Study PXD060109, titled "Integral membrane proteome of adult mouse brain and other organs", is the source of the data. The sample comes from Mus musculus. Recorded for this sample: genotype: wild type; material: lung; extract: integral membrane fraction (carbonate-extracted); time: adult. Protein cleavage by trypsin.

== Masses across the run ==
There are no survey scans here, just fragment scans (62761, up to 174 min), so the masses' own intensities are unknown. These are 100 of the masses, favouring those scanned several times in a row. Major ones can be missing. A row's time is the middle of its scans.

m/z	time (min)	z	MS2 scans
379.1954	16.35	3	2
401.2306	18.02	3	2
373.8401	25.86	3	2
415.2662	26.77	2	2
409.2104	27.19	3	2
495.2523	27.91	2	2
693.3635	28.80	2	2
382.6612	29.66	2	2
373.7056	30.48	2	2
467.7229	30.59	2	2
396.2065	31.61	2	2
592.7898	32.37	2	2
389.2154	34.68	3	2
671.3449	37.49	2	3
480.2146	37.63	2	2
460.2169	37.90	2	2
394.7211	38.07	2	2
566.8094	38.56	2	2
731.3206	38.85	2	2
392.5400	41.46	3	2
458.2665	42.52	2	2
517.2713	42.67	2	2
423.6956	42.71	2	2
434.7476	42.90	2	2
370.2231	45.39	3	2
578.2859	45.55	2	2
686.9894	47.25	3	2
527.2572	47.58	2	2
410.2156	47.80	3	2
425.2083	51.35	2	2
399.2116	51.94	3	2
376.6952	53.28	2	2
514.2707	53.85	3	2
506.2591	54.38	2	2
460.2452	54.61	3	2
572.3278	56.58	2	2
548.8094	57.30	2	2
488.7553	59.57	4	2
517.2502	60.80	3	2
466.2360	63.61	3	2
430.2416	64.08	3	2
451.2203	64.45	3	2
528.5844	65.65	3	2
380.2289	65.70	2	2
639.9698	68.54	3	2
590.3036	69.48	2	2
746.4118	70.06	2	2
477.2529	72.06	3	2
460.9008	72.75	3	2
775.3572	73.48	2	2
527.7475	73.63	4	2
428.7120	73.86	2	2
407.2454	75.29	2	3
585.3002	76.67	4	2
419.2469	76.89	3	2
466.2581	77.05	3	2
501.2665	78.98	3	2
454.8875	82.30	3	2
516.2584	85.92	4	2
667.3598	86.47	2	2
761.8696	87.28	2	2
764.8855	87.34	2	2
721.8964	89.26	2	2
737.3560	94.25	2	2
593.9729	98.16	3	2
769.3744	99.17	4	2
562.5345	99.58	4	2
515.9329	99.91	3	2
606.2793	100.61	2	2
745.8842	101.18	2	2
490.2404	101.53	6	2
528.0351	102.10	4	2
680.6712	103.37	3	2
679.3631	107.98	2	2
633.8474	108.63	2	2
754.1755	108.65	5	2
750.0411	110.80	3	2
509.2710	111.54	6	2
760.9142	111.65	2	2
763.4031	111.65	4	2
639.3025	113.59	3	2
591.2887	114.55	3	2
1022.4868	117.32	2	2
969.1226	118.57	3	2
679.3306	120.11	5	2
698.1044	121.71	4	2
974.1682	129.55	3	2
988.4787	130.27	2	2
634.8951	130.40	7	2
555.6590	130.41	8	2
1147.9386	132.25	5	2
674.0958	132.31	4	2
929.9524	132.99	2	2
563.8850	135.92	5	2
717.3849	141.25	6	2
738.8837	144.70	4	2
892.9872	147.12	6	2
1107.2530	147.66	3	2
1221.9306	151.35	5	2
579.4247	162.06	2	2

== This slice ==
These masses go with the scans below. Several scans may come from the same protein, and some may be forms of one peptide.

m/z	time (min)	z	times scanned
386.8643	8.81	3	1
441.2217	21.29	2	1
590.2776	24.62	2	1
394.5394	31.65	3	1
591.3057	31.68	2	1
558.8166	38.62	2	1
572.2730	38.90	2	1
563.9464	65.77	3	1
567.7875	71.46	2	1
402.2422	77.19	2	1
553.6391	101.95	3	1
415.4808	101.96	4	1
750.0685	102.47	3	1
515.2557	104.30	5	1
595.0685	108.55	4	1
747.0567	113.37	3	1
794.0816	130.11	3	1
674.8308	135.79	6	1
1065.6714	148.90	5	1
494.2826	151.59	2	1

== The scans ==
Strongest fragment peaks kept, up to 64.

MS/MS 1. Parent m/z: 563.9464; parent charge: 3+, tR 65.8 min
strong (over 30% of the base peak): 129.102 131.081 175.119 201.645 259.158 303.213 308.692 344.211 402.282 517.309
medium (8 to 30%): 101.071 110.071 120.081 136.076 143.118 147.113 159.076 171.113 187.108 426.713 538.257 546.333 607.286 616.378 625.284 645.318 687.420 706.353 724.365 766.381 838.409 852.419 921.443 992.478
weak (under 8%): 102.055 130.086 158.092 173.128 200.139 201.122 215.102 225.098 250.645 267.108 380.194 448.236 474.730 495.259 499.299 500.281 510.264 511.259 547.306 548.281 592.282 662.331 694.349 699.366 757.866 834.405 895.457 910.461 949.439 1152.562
Call: SALEHSVQC[Trioxidation]AVDVKR
Probability correct: 90%
Protein: Catalase (Cat, P24270)
Interpreted peaks:
imm. Q	101.071
imm. E	102.055
imm. H	110.071
a2	131.081
int. AV-28	143.118
y1-17	158.092
b2	159.076
int. AV	171.113
y1	175.119
int. SV	187.108
y3^2	201.645
int. VD	215.102
int. HS	225.098
y4-17^2	250.645
y4^2	259.158
int. EH	267.108
y2	303.213
y5^2	308.692
y6^2	344.211
int. LEH	380.194
y3	402.282
b8^2	426.713
y8-18^2	474.730
y4-18	499.299
y4-17	500.281
a5	510.264
y13^3	511.259
y4	517.309
b5	538.257
b6-18	607.286
y5	616.378
y11^2	645.318
y6	687.420
b7-18	706.353
b7	724.365
y13-17^2	757.866
y13^2	766.381
b8-18	834.405
y7	838.409
b8	852.419
y8-17	949.439
y10	1152.562

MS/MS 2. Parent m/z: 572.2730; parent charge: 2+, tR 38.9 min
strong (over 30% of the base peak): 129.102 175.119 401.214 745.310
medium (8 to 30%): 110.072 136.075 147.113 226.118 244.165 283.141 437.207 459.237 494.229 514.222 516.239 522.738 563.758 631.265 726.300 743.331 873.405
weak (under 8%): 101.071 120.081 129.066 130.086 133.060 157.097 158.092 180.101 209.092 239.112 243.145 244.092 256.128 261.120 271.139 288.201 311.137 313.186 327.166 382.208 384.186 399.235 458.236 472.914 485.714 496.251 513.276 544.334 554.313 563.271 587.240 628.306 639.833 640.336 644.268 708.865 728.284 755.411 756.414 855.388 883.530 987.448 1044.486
Call: VGNKNDDPER
Probability correct: 99%
Protein: Ras-related protein Rab-35 (Rab35, Q6PHN9)
Interpreted peaks:
a2	129.102
b2	157.097
y1-17	158.092
y1	175.119
a3	243.145
b3	271.139
b4-17	382.208
y3-17	384.186
b4	399.235
y3	401.214
y7^2	437.207
y8-17^2	485.714
y8^2	494.229
b5-17	496.251
b5	513.276
y9-17^2	514.222
y4	516.239
y9^2	522.738
precursor-18^2	563.271
precursor-17^2	563.758
b6	628.306
y5	631.265
b7-17	726.300
y6-17	728.284
b7	743.331
y6	745.310
y7-18	855.388
y7	873.405
y8	987.448

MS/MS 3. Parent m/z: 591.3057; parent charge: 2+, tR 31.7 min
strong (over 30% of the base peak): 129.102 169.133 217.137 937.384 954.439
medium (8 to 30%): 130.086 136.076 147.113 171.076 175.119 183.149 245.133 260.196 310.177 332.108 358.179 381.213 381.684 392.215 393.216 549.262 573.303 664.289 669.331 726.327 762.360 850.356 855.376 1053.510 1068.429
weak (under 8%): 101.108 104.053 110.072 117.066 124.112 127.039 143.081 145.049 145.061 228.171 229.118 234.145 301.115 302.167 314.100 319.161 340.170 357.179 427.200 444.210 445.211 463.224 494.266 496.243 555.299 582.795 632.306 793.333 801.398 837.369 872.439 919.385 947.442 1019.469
Call: KVVETEDAYK
Probability correct: 99%
Protein: Ras-related protein Rab-35 (Rab35, Q6PHN9)
Interpreted peaks:
a1	101.108
y1-18	129.102
y1-17	130.086
imm. Y	136.076
y1	147.113
b2	228.171
y2	310.177
y3	381.213
y4	496.243
precursor-17^2	582.795
y6	726.327
b7	801.398
y7-18	837.369
y7	855.376
b8	872.439
y8	954.439
y9	1053.510

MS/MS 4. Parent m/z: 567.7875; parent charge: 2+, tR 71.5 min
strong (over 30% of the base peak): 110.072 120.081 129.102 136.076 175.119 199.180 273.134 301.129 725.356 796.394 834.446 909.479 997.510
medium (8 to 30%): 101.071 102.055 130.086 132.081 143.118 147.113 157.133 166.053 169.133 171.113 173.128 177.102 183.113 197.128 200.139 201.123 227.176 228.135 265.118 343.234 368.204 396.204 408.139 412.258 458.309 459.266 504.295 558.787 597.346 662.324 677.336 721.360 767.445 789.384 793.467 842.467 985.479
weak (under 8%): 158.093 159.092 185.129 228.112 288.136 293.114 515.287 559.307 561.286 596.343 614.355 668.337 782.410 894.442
Call: YEDLVGDPVK
Probability correct: 99%
Protein: Carbohydrate sulfotransferase 2 (Chst2, Q80WV3)
Interpreted peaks:
imm. E	102.055
y1-18	129.102
y1-17	130.086
imm. Y	136.076
y1	147.113
a2	265.118
b2	293.114
y3	343.234
b3	408.139
y5	515.287
precursor-18^2	558.787
y6-18	596.343
y6	614.355
y8	842.467

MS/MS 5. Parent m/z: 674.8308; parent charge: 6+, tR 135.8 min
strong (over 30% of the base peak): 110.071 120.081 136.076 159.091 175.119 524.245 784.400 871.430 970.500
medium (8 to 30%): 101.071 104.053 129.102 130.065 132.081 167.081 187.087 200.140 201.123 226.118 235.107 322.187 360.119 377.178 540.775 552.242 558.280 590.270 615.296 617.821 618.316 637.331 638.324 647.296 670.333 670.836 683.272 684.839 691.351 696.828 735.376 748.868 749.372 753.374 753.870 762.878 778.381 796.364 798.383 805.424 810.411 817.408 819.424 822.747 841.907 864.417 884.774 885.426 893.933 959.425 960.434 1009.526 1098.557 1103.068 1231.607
Call: NPQTHLKDPDM[Oxidation]VWDFWSLRPESLHQVSFLFSDR
Probability correct: 90%
Protein: Catalase (Cat, P24270)
Interpreted peaks:
imm. Q	101.071
imm. M	104.053
imm. H	110.071
imm. F	120.081
imm. W	159.091
y1	175.119
int. SL	201.123
int. PQ	226.118
int. SF	235.107
int. PDM[Oxidation]	360.119
y3	377.178
y4	524.245
y9-18^2	540.775
y10^2	618.316
y5	637.331
b11^2	647.296
b6	691.351
b12^2	696.828
y18^3	735.376
y6	784.400
y20^3	822.747
y7	871.430
y21^3	884.774
y8	970.500
y17^2	1009.526
y9	1098.557

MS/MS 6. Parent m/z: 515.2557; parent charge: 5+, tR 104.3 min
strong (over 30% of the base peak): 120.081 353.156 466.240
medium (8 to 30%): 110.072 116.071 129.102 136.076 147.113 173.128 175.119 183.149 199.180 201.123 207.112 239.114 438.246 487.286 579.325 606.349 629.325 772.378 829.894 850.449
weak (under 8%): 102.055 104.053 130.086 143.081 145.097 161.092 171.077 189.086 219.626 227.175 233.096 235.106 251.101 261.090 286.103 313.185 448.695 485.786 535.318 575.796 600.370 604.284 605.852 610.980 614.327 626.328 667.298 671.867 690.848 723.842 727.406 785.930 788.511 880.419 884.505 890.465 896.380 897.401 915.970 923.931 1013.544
Call: THNILFSTDYETHEFHLPSGVK
Probability correct: 99%
Protein: Beta-sarcoglycan (Sgcb, P82349)
Interpreted peaks:
imm. E	102.055
imm. H	110.072
imm. F	120.081
y1-18	129.102
y1-17	130.086
imm. Y	136.076
y1	147.113
int. ST-28	161.092
int. ST-18	171.077
int. ST	189.086
int. IL-28	199.180
int. FS-28	207.112
int. IL	227.175
int. FS	235.106
b2	239.114
b3	353.156
a4	438.246
b4	466.240
y5	487.286
b5	579.325
y6	600.370
y11^2	626.328
y12^2	690.848
y13^2	772.378
y14^2	829.894
y15^2	880.419
y8	884.505
y16^2	923.931
y9	1013.544

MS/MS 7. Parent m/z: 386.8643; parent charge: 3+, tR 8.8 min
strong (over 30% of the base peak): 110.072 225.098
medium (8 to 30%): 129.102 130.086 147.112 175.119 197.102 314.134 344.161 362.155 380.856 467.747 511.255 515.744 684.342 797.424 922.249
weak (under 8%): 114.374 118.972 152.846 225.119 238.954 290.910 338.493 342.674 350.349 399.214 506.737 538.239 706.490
Call: HSHLHREDK
Probability correct: 99%
Protein: Stromal interaction molecule 2 (Stim2, P83093)
Interpreted peaks:
imm. H	110.072
y1-18	129.102
y1-17	130.086
y1	147.112
a2	197.102
b2	225.098
y5^2	342.674
b3	362.155
precursor-18^3	380.856
y6^2	399.214
y7^2	467.747
b8^2	506.737
y8^2	511.255
int. HRED	538.239
y5	684.342
y6	797.424

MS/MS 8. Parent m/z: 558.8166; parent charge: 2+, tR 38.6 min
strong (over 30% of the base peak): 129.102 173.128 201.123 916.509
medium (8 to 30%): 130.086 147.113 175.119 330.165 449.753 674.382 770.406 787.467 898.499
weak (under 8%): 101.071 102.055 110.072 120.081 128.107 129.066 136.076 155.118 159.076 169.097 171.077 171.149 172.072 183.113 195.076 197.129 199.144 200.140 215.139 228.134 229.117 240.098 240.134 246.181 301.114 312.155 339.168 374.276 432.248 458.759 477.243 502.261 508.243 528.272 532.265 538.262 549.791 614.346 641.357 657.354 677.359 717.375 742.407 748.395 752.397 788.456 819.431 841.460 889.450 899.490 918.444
Call: TVEINGEKVK
Probability correct: 99%
Protein: Ras-related protein Rab-35 (Rab35, Q6PHN9) (or a close relative)
Interpreted peaks:
imm. E	102.055
y1-18	129.102
y1-17	130.086
y1	147.113
int. NG	172.072
a2	173.128
b2-18	183.113
int. IN-28	200.140
b2	201.123
int. IN	228.134
int. VE	229.117
y2	246.181
int. NGE	301.114
b3-18	312.155
b3	330.165
y3	374.276
y8-18^2	449.753
y8^2	458.759
y6-17	657.354
y6	674.382
y7	787.467
y8-18	898.499
y8-17	899.490
y8	916.509

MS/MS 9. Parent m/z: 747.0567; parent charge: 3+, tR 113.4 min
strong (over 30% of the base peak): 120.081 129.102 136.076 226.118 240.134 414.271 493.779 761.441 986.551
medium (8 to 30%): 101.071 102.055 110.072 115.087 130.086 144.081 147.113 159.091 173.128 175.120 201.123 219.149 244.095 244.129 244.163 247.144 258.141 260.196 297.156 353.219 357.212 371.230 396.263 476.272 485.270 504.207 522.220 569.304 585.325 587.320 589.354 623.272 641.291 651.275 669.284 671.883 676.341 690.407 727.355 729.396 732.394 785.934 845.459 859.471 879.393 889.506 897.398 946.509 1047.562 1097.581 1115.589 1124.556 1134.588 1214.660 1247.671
Call: EKLC[Trioxidation]FLDKVEPQATISEIK
Probability correct: 90%
Protein: Very-long-chain enoyl-CoA reductase (Tecr, Q9CY27)
Interpreted peaks:
imm. Q	101.071
a1	102.055
imm. F	120.081
y1-18	129.102
y1-17	130.086
y1	147.113
int. IS-28	173.128
int. IS	201.123
int. PQ	226.118
b2-18	240.134
int. DK	244.129
b2	258.141
y2	260.196
int. PQA	297.156
b3-18	353.219
int. LDK	357.212
b3	371.230
y4	476.272
y9-17^2	485.270
y9^2	493.779
b4-18	504.207
b4	522.220
y5	589.354
a5	641.291
b5-18	651.275
b5	669.284
y12^2	671.883
y6	690.407
y13^2	729.396
y7	761.441
y14^2	785.934
y15^2	859.471
b7-18	879.393
y8	889.506
b7	897.398
y9	986.551
y10-18	1097.581
y10	1115.589
b9	1124.556
y11	1214.660

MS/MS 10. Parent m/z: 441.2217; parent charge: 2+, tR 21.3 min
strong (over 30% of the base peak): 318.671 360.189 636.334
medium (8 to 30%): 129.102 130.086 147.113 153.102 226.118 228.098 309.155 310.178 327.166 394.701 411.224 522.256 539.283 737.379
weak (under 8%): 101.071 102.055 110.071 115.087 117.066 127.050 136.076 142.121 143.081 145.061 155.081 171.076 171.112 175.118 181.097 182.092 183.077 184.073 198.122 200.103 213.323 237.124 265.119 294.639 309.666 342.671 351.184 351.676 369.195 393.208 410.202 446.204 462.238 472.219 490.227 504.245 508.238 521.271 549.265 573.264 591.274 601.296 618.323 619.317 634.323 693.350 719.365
Call: GSTPQTYK
Probability correct: 99%
Protein: Immunoglobulin heavy constant mu (Ighm, P01872)
Interpreted peaks:
imm. Q	101.071
a2	117.066
b2-18	127.050
y1-18	129.102
y1-17	130.086
imm. Y	136.076
b2	145.061
y1	147.113
int. PQ-28	198.122
int. PQ	226.118
b3-18	228.098
int. TY-28	237.124
int. TY	265.119
int. TPQ-18	309.155
y5-18^2	309.666
y2	310.178
y5^2	318.671
int. TPQ	327.166
y6-18^2	360.189
y6^2	369.195
y3	411.224
int. PQTY	490.227
y4-18	521.271
y4-17	522.256
y4	539.283
y5-18	618.323
y5	636.334
y6	737.379

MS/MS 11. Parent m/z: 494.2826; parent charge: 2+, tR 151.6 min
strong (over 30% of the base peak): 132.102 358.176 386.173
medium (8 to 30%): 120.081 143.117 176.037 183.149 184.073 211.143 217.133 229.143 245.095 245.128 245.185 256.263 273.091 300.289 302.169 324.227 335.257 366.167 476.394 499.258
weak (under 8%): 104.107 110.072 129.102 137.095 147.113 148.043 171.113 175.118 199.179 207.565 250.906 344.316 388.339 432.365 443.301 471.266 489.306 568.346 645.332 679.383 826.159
Call: [Formyl]-M[Oxidation]PIIPFLL
Probability correct: 85%
Protein: Very-long-chain enoyl-CoA reductase (Tecr, Q9CY27)
Interpreted peaks:
imm. F	120.081
y1	132.102
a1	148.043
b1	176.037
int. PI-28	183.149
int. PI	211.143
int. PF-28	217.133
a2	245.095
int. PF	245.128
y2	245.185
b2	273.091
int. PII	324.227
a3	358.176
b3	386.173
a4	471.266
y4	489.306
b4	499.258
int. PIIPF	568.346
b6-64	679.383

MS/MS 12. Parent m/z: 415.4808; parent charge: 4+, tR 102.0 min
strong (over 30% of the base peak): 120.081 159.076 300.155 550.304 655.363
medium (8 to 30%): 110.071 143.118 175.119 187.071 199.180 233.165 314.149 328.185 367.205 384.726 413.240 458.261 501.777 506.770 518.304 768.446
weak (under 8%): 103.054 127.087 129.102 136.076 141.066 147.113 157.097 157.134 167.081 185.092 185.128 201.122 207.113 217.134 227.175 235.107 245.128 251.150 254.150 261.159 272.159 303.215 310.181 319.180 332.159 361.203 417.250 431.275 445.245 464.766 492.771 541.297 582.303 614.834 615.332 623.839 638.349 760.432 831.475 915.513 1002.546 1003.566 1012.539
Call: DAILFPSFIHSQKR
Probability correct: 50%
Could also be: DALLFPSFIHSQKR, 50%
The sequence fits with Ile and with Leu.
Protein: Catalase (Cat, P24270)
Interpreted peaks (top candidate):
imm. H	110.071
imm. F	120.081
int. PS-28	157.097
int. AI-28	157.134
a2	159.076
int. PS-18	167.081
y1	175.119
int. PS	185.092
int. AI	185.128
b2	187.071
int. IL-28	199.180
int. SF-28	207.113
int. FP-28	217.134
int. IL	227.175
int. LF-28	233.165
int. SF	235.107
int. FP	245.128
int. IH	251.150
int. LF	261.159
a3	272.159
b3	300.155
y2	303.215
int. FPS-18	314.149
y5-18^2	319.180
y5^2	328.185
int. FPS	332.159
y9^3	367.205
y6^2	384.726
b4	413.240
y3	431.275
int. LFPS	445.245
y7^2	458.261
y8-18^2	492.771
y8^2	501.777
y4	518.304
y9-18^2	541.297
y9^2	550.304
int. PSFIH	582.303
y10-18^2	614.834
y10-18^2 isotope	615.332
y10^2	623.839
y5	655.363
y6	768.446
y7	915.513
y8	1002.546

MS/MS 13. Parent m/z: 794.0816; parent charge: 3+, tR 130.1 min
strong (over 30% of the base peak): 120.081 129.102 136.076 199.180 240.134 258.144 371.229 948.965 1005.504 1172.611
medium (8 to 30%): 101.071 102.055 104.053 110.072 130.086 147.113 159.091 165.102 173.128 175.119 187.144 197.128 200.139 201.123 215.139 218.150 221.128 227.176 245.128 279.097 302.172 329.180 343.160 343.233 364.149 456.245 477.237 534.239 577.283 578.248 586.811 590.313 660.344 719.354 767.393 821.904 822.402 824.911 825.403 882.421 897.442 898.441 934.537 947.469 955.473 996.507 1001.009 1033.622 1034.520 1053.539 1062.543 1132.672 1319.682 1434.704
Call: GSLIITFDVDFPKEQLTEEAK
Probability correct: 99%
Protein: DnaJ homolog subfamily B member 11 (Dnajb11, Q99KV1)
Interpreted peaks:
imm. Q	101.071
imm. E	102.055
imm. F	120.081
y1-18	129.102
y1-17	130.086
y1	147.113
int. IT-28	187.144
int. IT-18	197.128
int. LI-28	199.180
y2-18	200.139
y2-17	201.123
int. IT	215.139
y2	218.150
int. LI	227.176
b3-18	240.134
int. FP	245.128
b3	258.144
y3-18	329.180
a4	343.233
int. TFD	364.149
b4	371.229
int. ITFD	477.237
y5	577.283
y10^2	586.811
y11^2	660.344
y13^2	767.393
y14^2	824.911
y15^2	898.441
y8	947.469
y16^2	948.965
y17-18^2	996.507
y17^2	1005.504
y18-17^2	1053.539
y10	1172.611
y11	1319.682
y12	1434.704

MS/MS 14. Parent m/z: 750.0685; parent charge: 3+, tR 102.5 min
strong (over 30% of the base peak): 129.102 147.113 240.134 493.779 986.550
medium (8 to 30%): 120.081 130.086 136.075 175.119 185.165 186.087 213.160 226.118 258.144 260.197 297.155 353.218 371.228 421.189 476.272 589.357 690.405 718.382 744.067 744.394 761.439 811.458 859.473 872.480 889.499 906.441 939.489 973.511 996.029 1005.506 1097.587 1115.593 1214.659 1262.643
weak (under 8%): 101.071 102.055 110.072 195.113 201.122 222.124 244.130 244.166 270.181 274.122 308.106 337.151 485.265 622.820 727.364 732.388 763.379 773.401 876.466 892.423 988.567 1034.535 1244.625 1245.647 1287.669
Relative to scan 9, this peptide measures about 9.04 Da heavier. The peaks in common include scan 9's y6, y7, y8, y9, y9^2, y10, y11 and y15^2. Moved by the same mass: that scan's b7 to 906.441.
Call: EKLC[Carbamidomethyl]FLDKVEPQATISEIK
Probability correct: 99%
Protein: Very-long-chain enoyl-CoA reductase (Tecr, Q9CY27)
Interpreted peaks:
imm. Q	101.071
a1	102.055
imm. F	120.081
y1-18	129.102
y1-17	130.086
y1	147.113
int. IS	201.122
int. PQ	226.118
b2-18	240.134
int. DK	244.130
b2	258.144
y2	260.197
int. LC[Carbamidomethyl]	274.122
int. PQA	297.155
int. C[Carbamidomethyl]F	308.106
b3-18	353.218
b3	371.228
int. LC[Carbamidomethyl]F	421.189
y4	476.272
y9-17^2	485.265
y9^2	493.779
y5	589.357
b10-18^2	622.820
y6	690.405
precursor-18^3	744.067
y7	761.439
b6-18	773.401
y15^2	859.473
y8-17	872.480
y8	889.499
b7	906.441
y16^2	939.489
y9	986.550
y17^2	996.029
b8	1034.535
y10-18	1097.587
y10	1115.593
y11	1214.659
b10-18	1244.625
b10	1262.643

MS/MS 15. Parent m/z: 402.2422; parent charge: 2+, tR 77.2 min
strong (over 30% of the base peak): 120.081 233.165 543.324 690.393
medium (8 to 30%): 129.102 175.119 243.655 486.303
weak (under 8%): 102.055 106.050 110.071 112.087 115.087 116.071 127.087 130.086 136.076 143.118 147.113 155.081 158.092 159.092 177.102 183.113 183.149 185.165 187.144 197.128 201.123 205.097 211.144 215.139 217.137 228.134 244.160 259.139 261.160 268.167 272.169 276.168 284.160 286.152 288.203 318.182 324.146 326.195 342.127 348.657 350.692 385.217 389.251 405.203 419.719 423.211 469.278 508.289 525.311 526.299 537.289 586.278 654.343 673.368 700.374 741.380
Call: LFGPLTR
Probability correct: 99%
Protein: Stromal interaction molecule 2 (Stim2, P83093) (or a close relative)
Interpreted peaks:
imm. R-17	112.087
imm. F	120.081
int. GP-28	127.087
int. GP	155.081
y1-17	158.092
y1	175.119
int. FG-28	177.102
int. PL-28	183.149
int. LT-28	187.144
int. LT-18	197.128
int. FG	205.097
int. PL	211.144
int. LT	215.139
a2	233.165
y4^2	243.655
y2-17	259.139
b2	261.160
int. GPL	268.167
y5^2	272.169
y2	276.168
b3	318.182
y3	389.251
y4-17	469.278
y4	486.303
y5-18	525.311
y5-17	526.299
y5	543.324
y6-17	673.368
y6	690.393

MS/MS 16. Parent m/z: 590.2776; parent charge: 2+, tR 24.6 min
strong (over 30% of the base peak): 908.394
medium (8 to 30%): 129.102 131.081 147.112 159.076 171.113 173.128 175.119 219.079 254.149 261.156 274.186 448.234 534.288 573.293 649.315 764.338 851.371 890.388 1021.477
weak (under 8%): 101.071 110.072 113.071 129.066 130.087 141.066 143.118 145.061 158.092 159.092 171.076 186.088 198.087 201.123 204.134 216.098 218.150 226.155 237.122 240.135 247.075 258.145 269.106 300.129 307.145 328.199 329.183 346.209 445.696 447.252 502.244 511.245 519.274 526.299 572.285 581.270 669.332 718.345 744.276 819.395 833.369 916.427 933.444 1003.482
Call: ASLGSDDSTQAK
Probability correct: 99%
Protein: Adenylate cyclase type 9 (Adcy9, P51830)
Interpreted peaks:
imm. Q	101.071
y1-18	129.102
y1-17	130.087
a2	131.081
b2-18	141.066
int. LG-28	143.118
int. GS	145.061
y1	147.112
b2	159.076
int. LG	171.113
y2-17	201.123
y2	218.150
int. SLG-18	240.135
b3-18	254.149
int. SLG	258.145
y3-18	328.199
b4	329.183
y3	346.209
y9-18^2	445.696
y4	447.252
y10^2	511.245
y5	534.288
precursor-18^2	581.270
y6	649.315
y7	764.338
y8-18	833.369
y8	851.371
y9-18	890.388
y9	908.394
y10	1021.477

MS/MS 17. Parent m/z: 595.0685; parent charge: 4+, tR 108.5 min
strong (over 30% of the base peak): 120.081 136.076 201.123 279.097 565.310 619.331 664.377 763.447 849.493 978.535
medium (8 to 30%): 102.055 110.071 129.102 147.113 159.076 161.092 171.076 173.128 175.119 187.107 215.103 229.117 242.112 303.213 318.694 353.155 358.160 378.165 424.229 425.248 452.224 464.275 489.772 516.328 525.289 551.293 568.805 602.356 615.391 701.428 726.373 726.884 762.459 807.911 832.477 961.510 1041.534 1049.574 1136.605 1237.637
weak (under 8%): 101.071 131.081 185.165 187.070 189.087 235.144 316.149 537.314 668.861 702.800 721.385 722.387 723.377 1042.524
Call: GTHGVIVVYDVTSAESFVNVKR
Probability correct: 99%
Protein: Ras-related protein Rab-35 (Rab35, Q6PHN9)
Interpreted peaks:
imm. E	102.055
imm. H	110.071
imm. F	120.081
a2	131.081
imm. Y	136.076
b2	159.076
int. TS-28	161.092
int. TS-18	171.076
int. VT-28	173.128
y1	175.119
int. DV-28	187.107
int. TS	189.087
int. VT	201.123
int. DV	215.103
int. YD	279.097
y2	303.213
int. DVT	316.149
b4	353.155
int. VYD	378.165
a5	424.229
y7^2	425.248
b5	452.224
y8^2	489.772
y4	516.328
y9^2	525.289
a6	537.314
b6	565.310
y10^2	568.805
y5	615.391
y11^2	619.331
b7	664.377
y12^2	668.861
y13^2	726.373
y6	762.459
b8	763.447
y14^2	807.911
y7	849.493
y8-17	961.510
y8	978.535
b10	1041.534
y9	1049.574
y10	1136.605
y11	1237.637

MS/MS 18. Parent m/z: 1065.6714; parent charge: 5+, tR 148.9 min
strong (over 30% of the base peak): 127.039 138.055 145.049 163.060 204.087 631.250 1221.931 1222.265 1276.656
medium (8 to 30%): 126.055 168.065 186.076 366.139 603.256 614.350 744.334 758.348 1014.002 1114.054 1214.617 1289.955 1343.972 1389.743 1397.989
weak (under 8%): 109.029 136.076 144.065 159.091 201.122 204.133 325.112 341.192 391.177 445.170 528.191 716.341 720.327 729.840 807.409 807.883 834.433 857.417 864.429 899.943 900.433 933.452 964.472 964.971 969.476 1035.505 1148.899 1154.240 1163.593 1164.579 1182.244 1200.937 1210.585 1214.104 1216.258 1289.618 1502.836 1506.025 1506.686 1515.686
Call: unknown

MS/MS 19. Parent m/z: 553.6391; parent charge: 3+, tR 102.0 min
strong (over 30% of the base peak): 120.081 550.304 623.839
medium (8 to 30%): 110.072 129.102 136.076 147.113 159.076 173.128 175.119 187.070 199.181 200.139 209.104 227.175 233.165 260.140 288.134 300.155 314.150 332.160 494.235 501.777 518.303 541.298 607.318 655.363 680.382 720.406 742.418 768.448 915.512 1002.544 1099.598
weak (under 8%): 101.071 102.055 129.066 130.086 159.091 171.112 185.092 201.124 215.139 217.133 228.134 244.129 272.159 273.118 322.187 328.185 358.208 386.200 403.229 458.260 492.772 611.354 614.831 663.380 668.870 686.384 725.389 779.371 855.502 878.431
Call: DAILFPSFIHSQKR
Probability correct: 50%
Could also be: DALLFPSFIHSQKR, 50%
The sequence fits with Ile and with Leu.
Protein: Catalase (Cat, P24270)
Interpreted peaks (top candidate):
imm. Q	101.071
imm. H	110.072
imm. F	120.081
a2	159.076
y1	175.119
int. PS	185.092
b2	187.070
int. IL-28	199.181
int. IL	227.175
a3	272.159
b3	300.155
int. FPS-18	314.150
y5^2	328.185
int. FPS	332.160
y7^2	458.260
y8-18^2	492.772
y8^2	501.777
y4	518.303
y9-18^2	541.298
y9^2	550.304
y10^2	623.839
y5	655.363
y11^2	680.382
y6	768.448
y7	915.512
y8	1002.544
y9	1099.598

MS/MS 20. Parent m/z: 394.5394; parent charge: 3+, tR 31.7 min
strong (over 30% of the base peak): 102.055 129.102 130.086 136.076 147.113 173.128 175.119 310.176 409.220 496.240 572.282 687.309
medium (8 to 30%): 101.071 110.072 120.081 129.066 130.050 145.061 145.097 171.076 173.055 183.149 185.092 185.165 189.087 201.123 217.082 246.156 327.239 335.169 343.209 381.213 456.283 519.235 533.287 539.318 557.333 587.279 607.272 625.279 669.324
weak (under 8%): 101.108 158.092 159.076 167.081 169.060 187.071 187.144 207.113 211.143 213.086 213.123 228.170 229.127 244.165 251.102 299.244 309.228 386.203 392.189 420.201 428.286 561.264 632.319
The same neutral mass as scan 3, at another charge and at about the same time. Recurring here: that scan's b2, y1, y2, y3 and y4.
Call: KVVETEDAYK
Probability correct: 99%
Protein: Ras-related protein Rab-35 (Rab35, Q6PHN9)
Interpreted peaks:
a1	101.108
imm. E	102.055
y1-18	129.102
y1-17	130.086
imm. Y	136.076
y1	147.113
b2-17	211.143
b2	228.170
a3	299.244
b3-18	309.228
y2	310.176
b3	327.239
y3	381.213
a4	428.286
b4	456.283
y4	496.240
b5-18	539.318
b5	557.333
y5-18	607.272
y5	625.279

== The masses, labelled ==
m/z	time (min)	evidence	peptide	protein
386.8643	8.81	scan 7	HSHLHREDK	Stim2
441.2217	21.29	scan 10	GSTPQTYK	Ighm
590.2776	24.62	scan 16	ASLGSDDSTQAK	Adcy9
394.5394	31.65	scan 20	KVVETEDAYK	Rab35
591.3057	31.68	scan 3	KVVETEDAYK	Rab35
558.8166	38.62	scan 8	TVEINGEKVK	Rab35 (or a close relative)
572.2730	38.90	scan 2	VGNKNDDPER	Rab35
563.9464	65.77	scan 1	SALEHSVQC[Trioxidation]AVDVKR	Cat
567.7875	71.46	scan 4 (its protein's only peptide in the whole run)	YEDLVGDPVK	Chst2 (rests on one peptide)
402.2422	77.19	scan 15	LFGPLTR	Stim2 (or a close relative)
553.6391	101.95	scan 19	DAILFPSFIHSQKR (I or L uncertain)	Cat
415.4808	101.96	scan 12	DAILFPSFIHSQKR (I or L uncertain)	Cat
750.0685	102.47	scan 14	EKLC[Carbamidomethyl]FLDKVEPQATISEIK	Tecr
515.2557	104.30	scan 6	THNILFSTDYETHEFHLPSGVK	Sgcb
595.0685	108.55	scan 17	GTHGVIVVYDVTSAESFVNVKR	Rab35
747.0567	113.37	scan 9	EKLC[Trioxidation]FLDKVEPQATISEIK	Tecr
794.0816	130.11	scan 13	GSLIITFDVDFPKEQLTEEAK	Dnajb11
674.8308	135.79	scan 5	NPQTHLKDPDM[Oxidation]VWDFWSLRPESLHQVSFLFSDR	Cat
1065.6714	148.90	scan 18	unknown	-
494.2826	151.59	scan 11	[Formyl]-M[Oxidation]PIIPFLL	Tecr

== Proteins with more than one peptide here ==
- Scans 1, 5, 12 and 19: 3 peptides of Catalase (Cat, P24270). These scans cover residues 157-203 and 417-431 of its 527 residues.
- Scans 2, 3, 8, 17 and 20: 4 peptides of Ras-related protein Rab-35 (Rab35, Q6PHN9). These scans cover residues 49-58, 80-101 and 118-137 of its 201 residues. 1 of the peptides could also come from a close relative.
- Scans 7 and 15: 2 peptides of Stromal interaction molecule 2 (Stim2, P83093). These scans cover residues 109-117 and 203-209 of its 746 residues. 1 of the peptides could also come from a close relative.
- Scans 9, 11 and 14: 2 peptides of Very-long-chain enoyl-CoA reductase (Tecr, Q9CY27). These scans cover residues 15-33 and 301-308 of its 308 residues.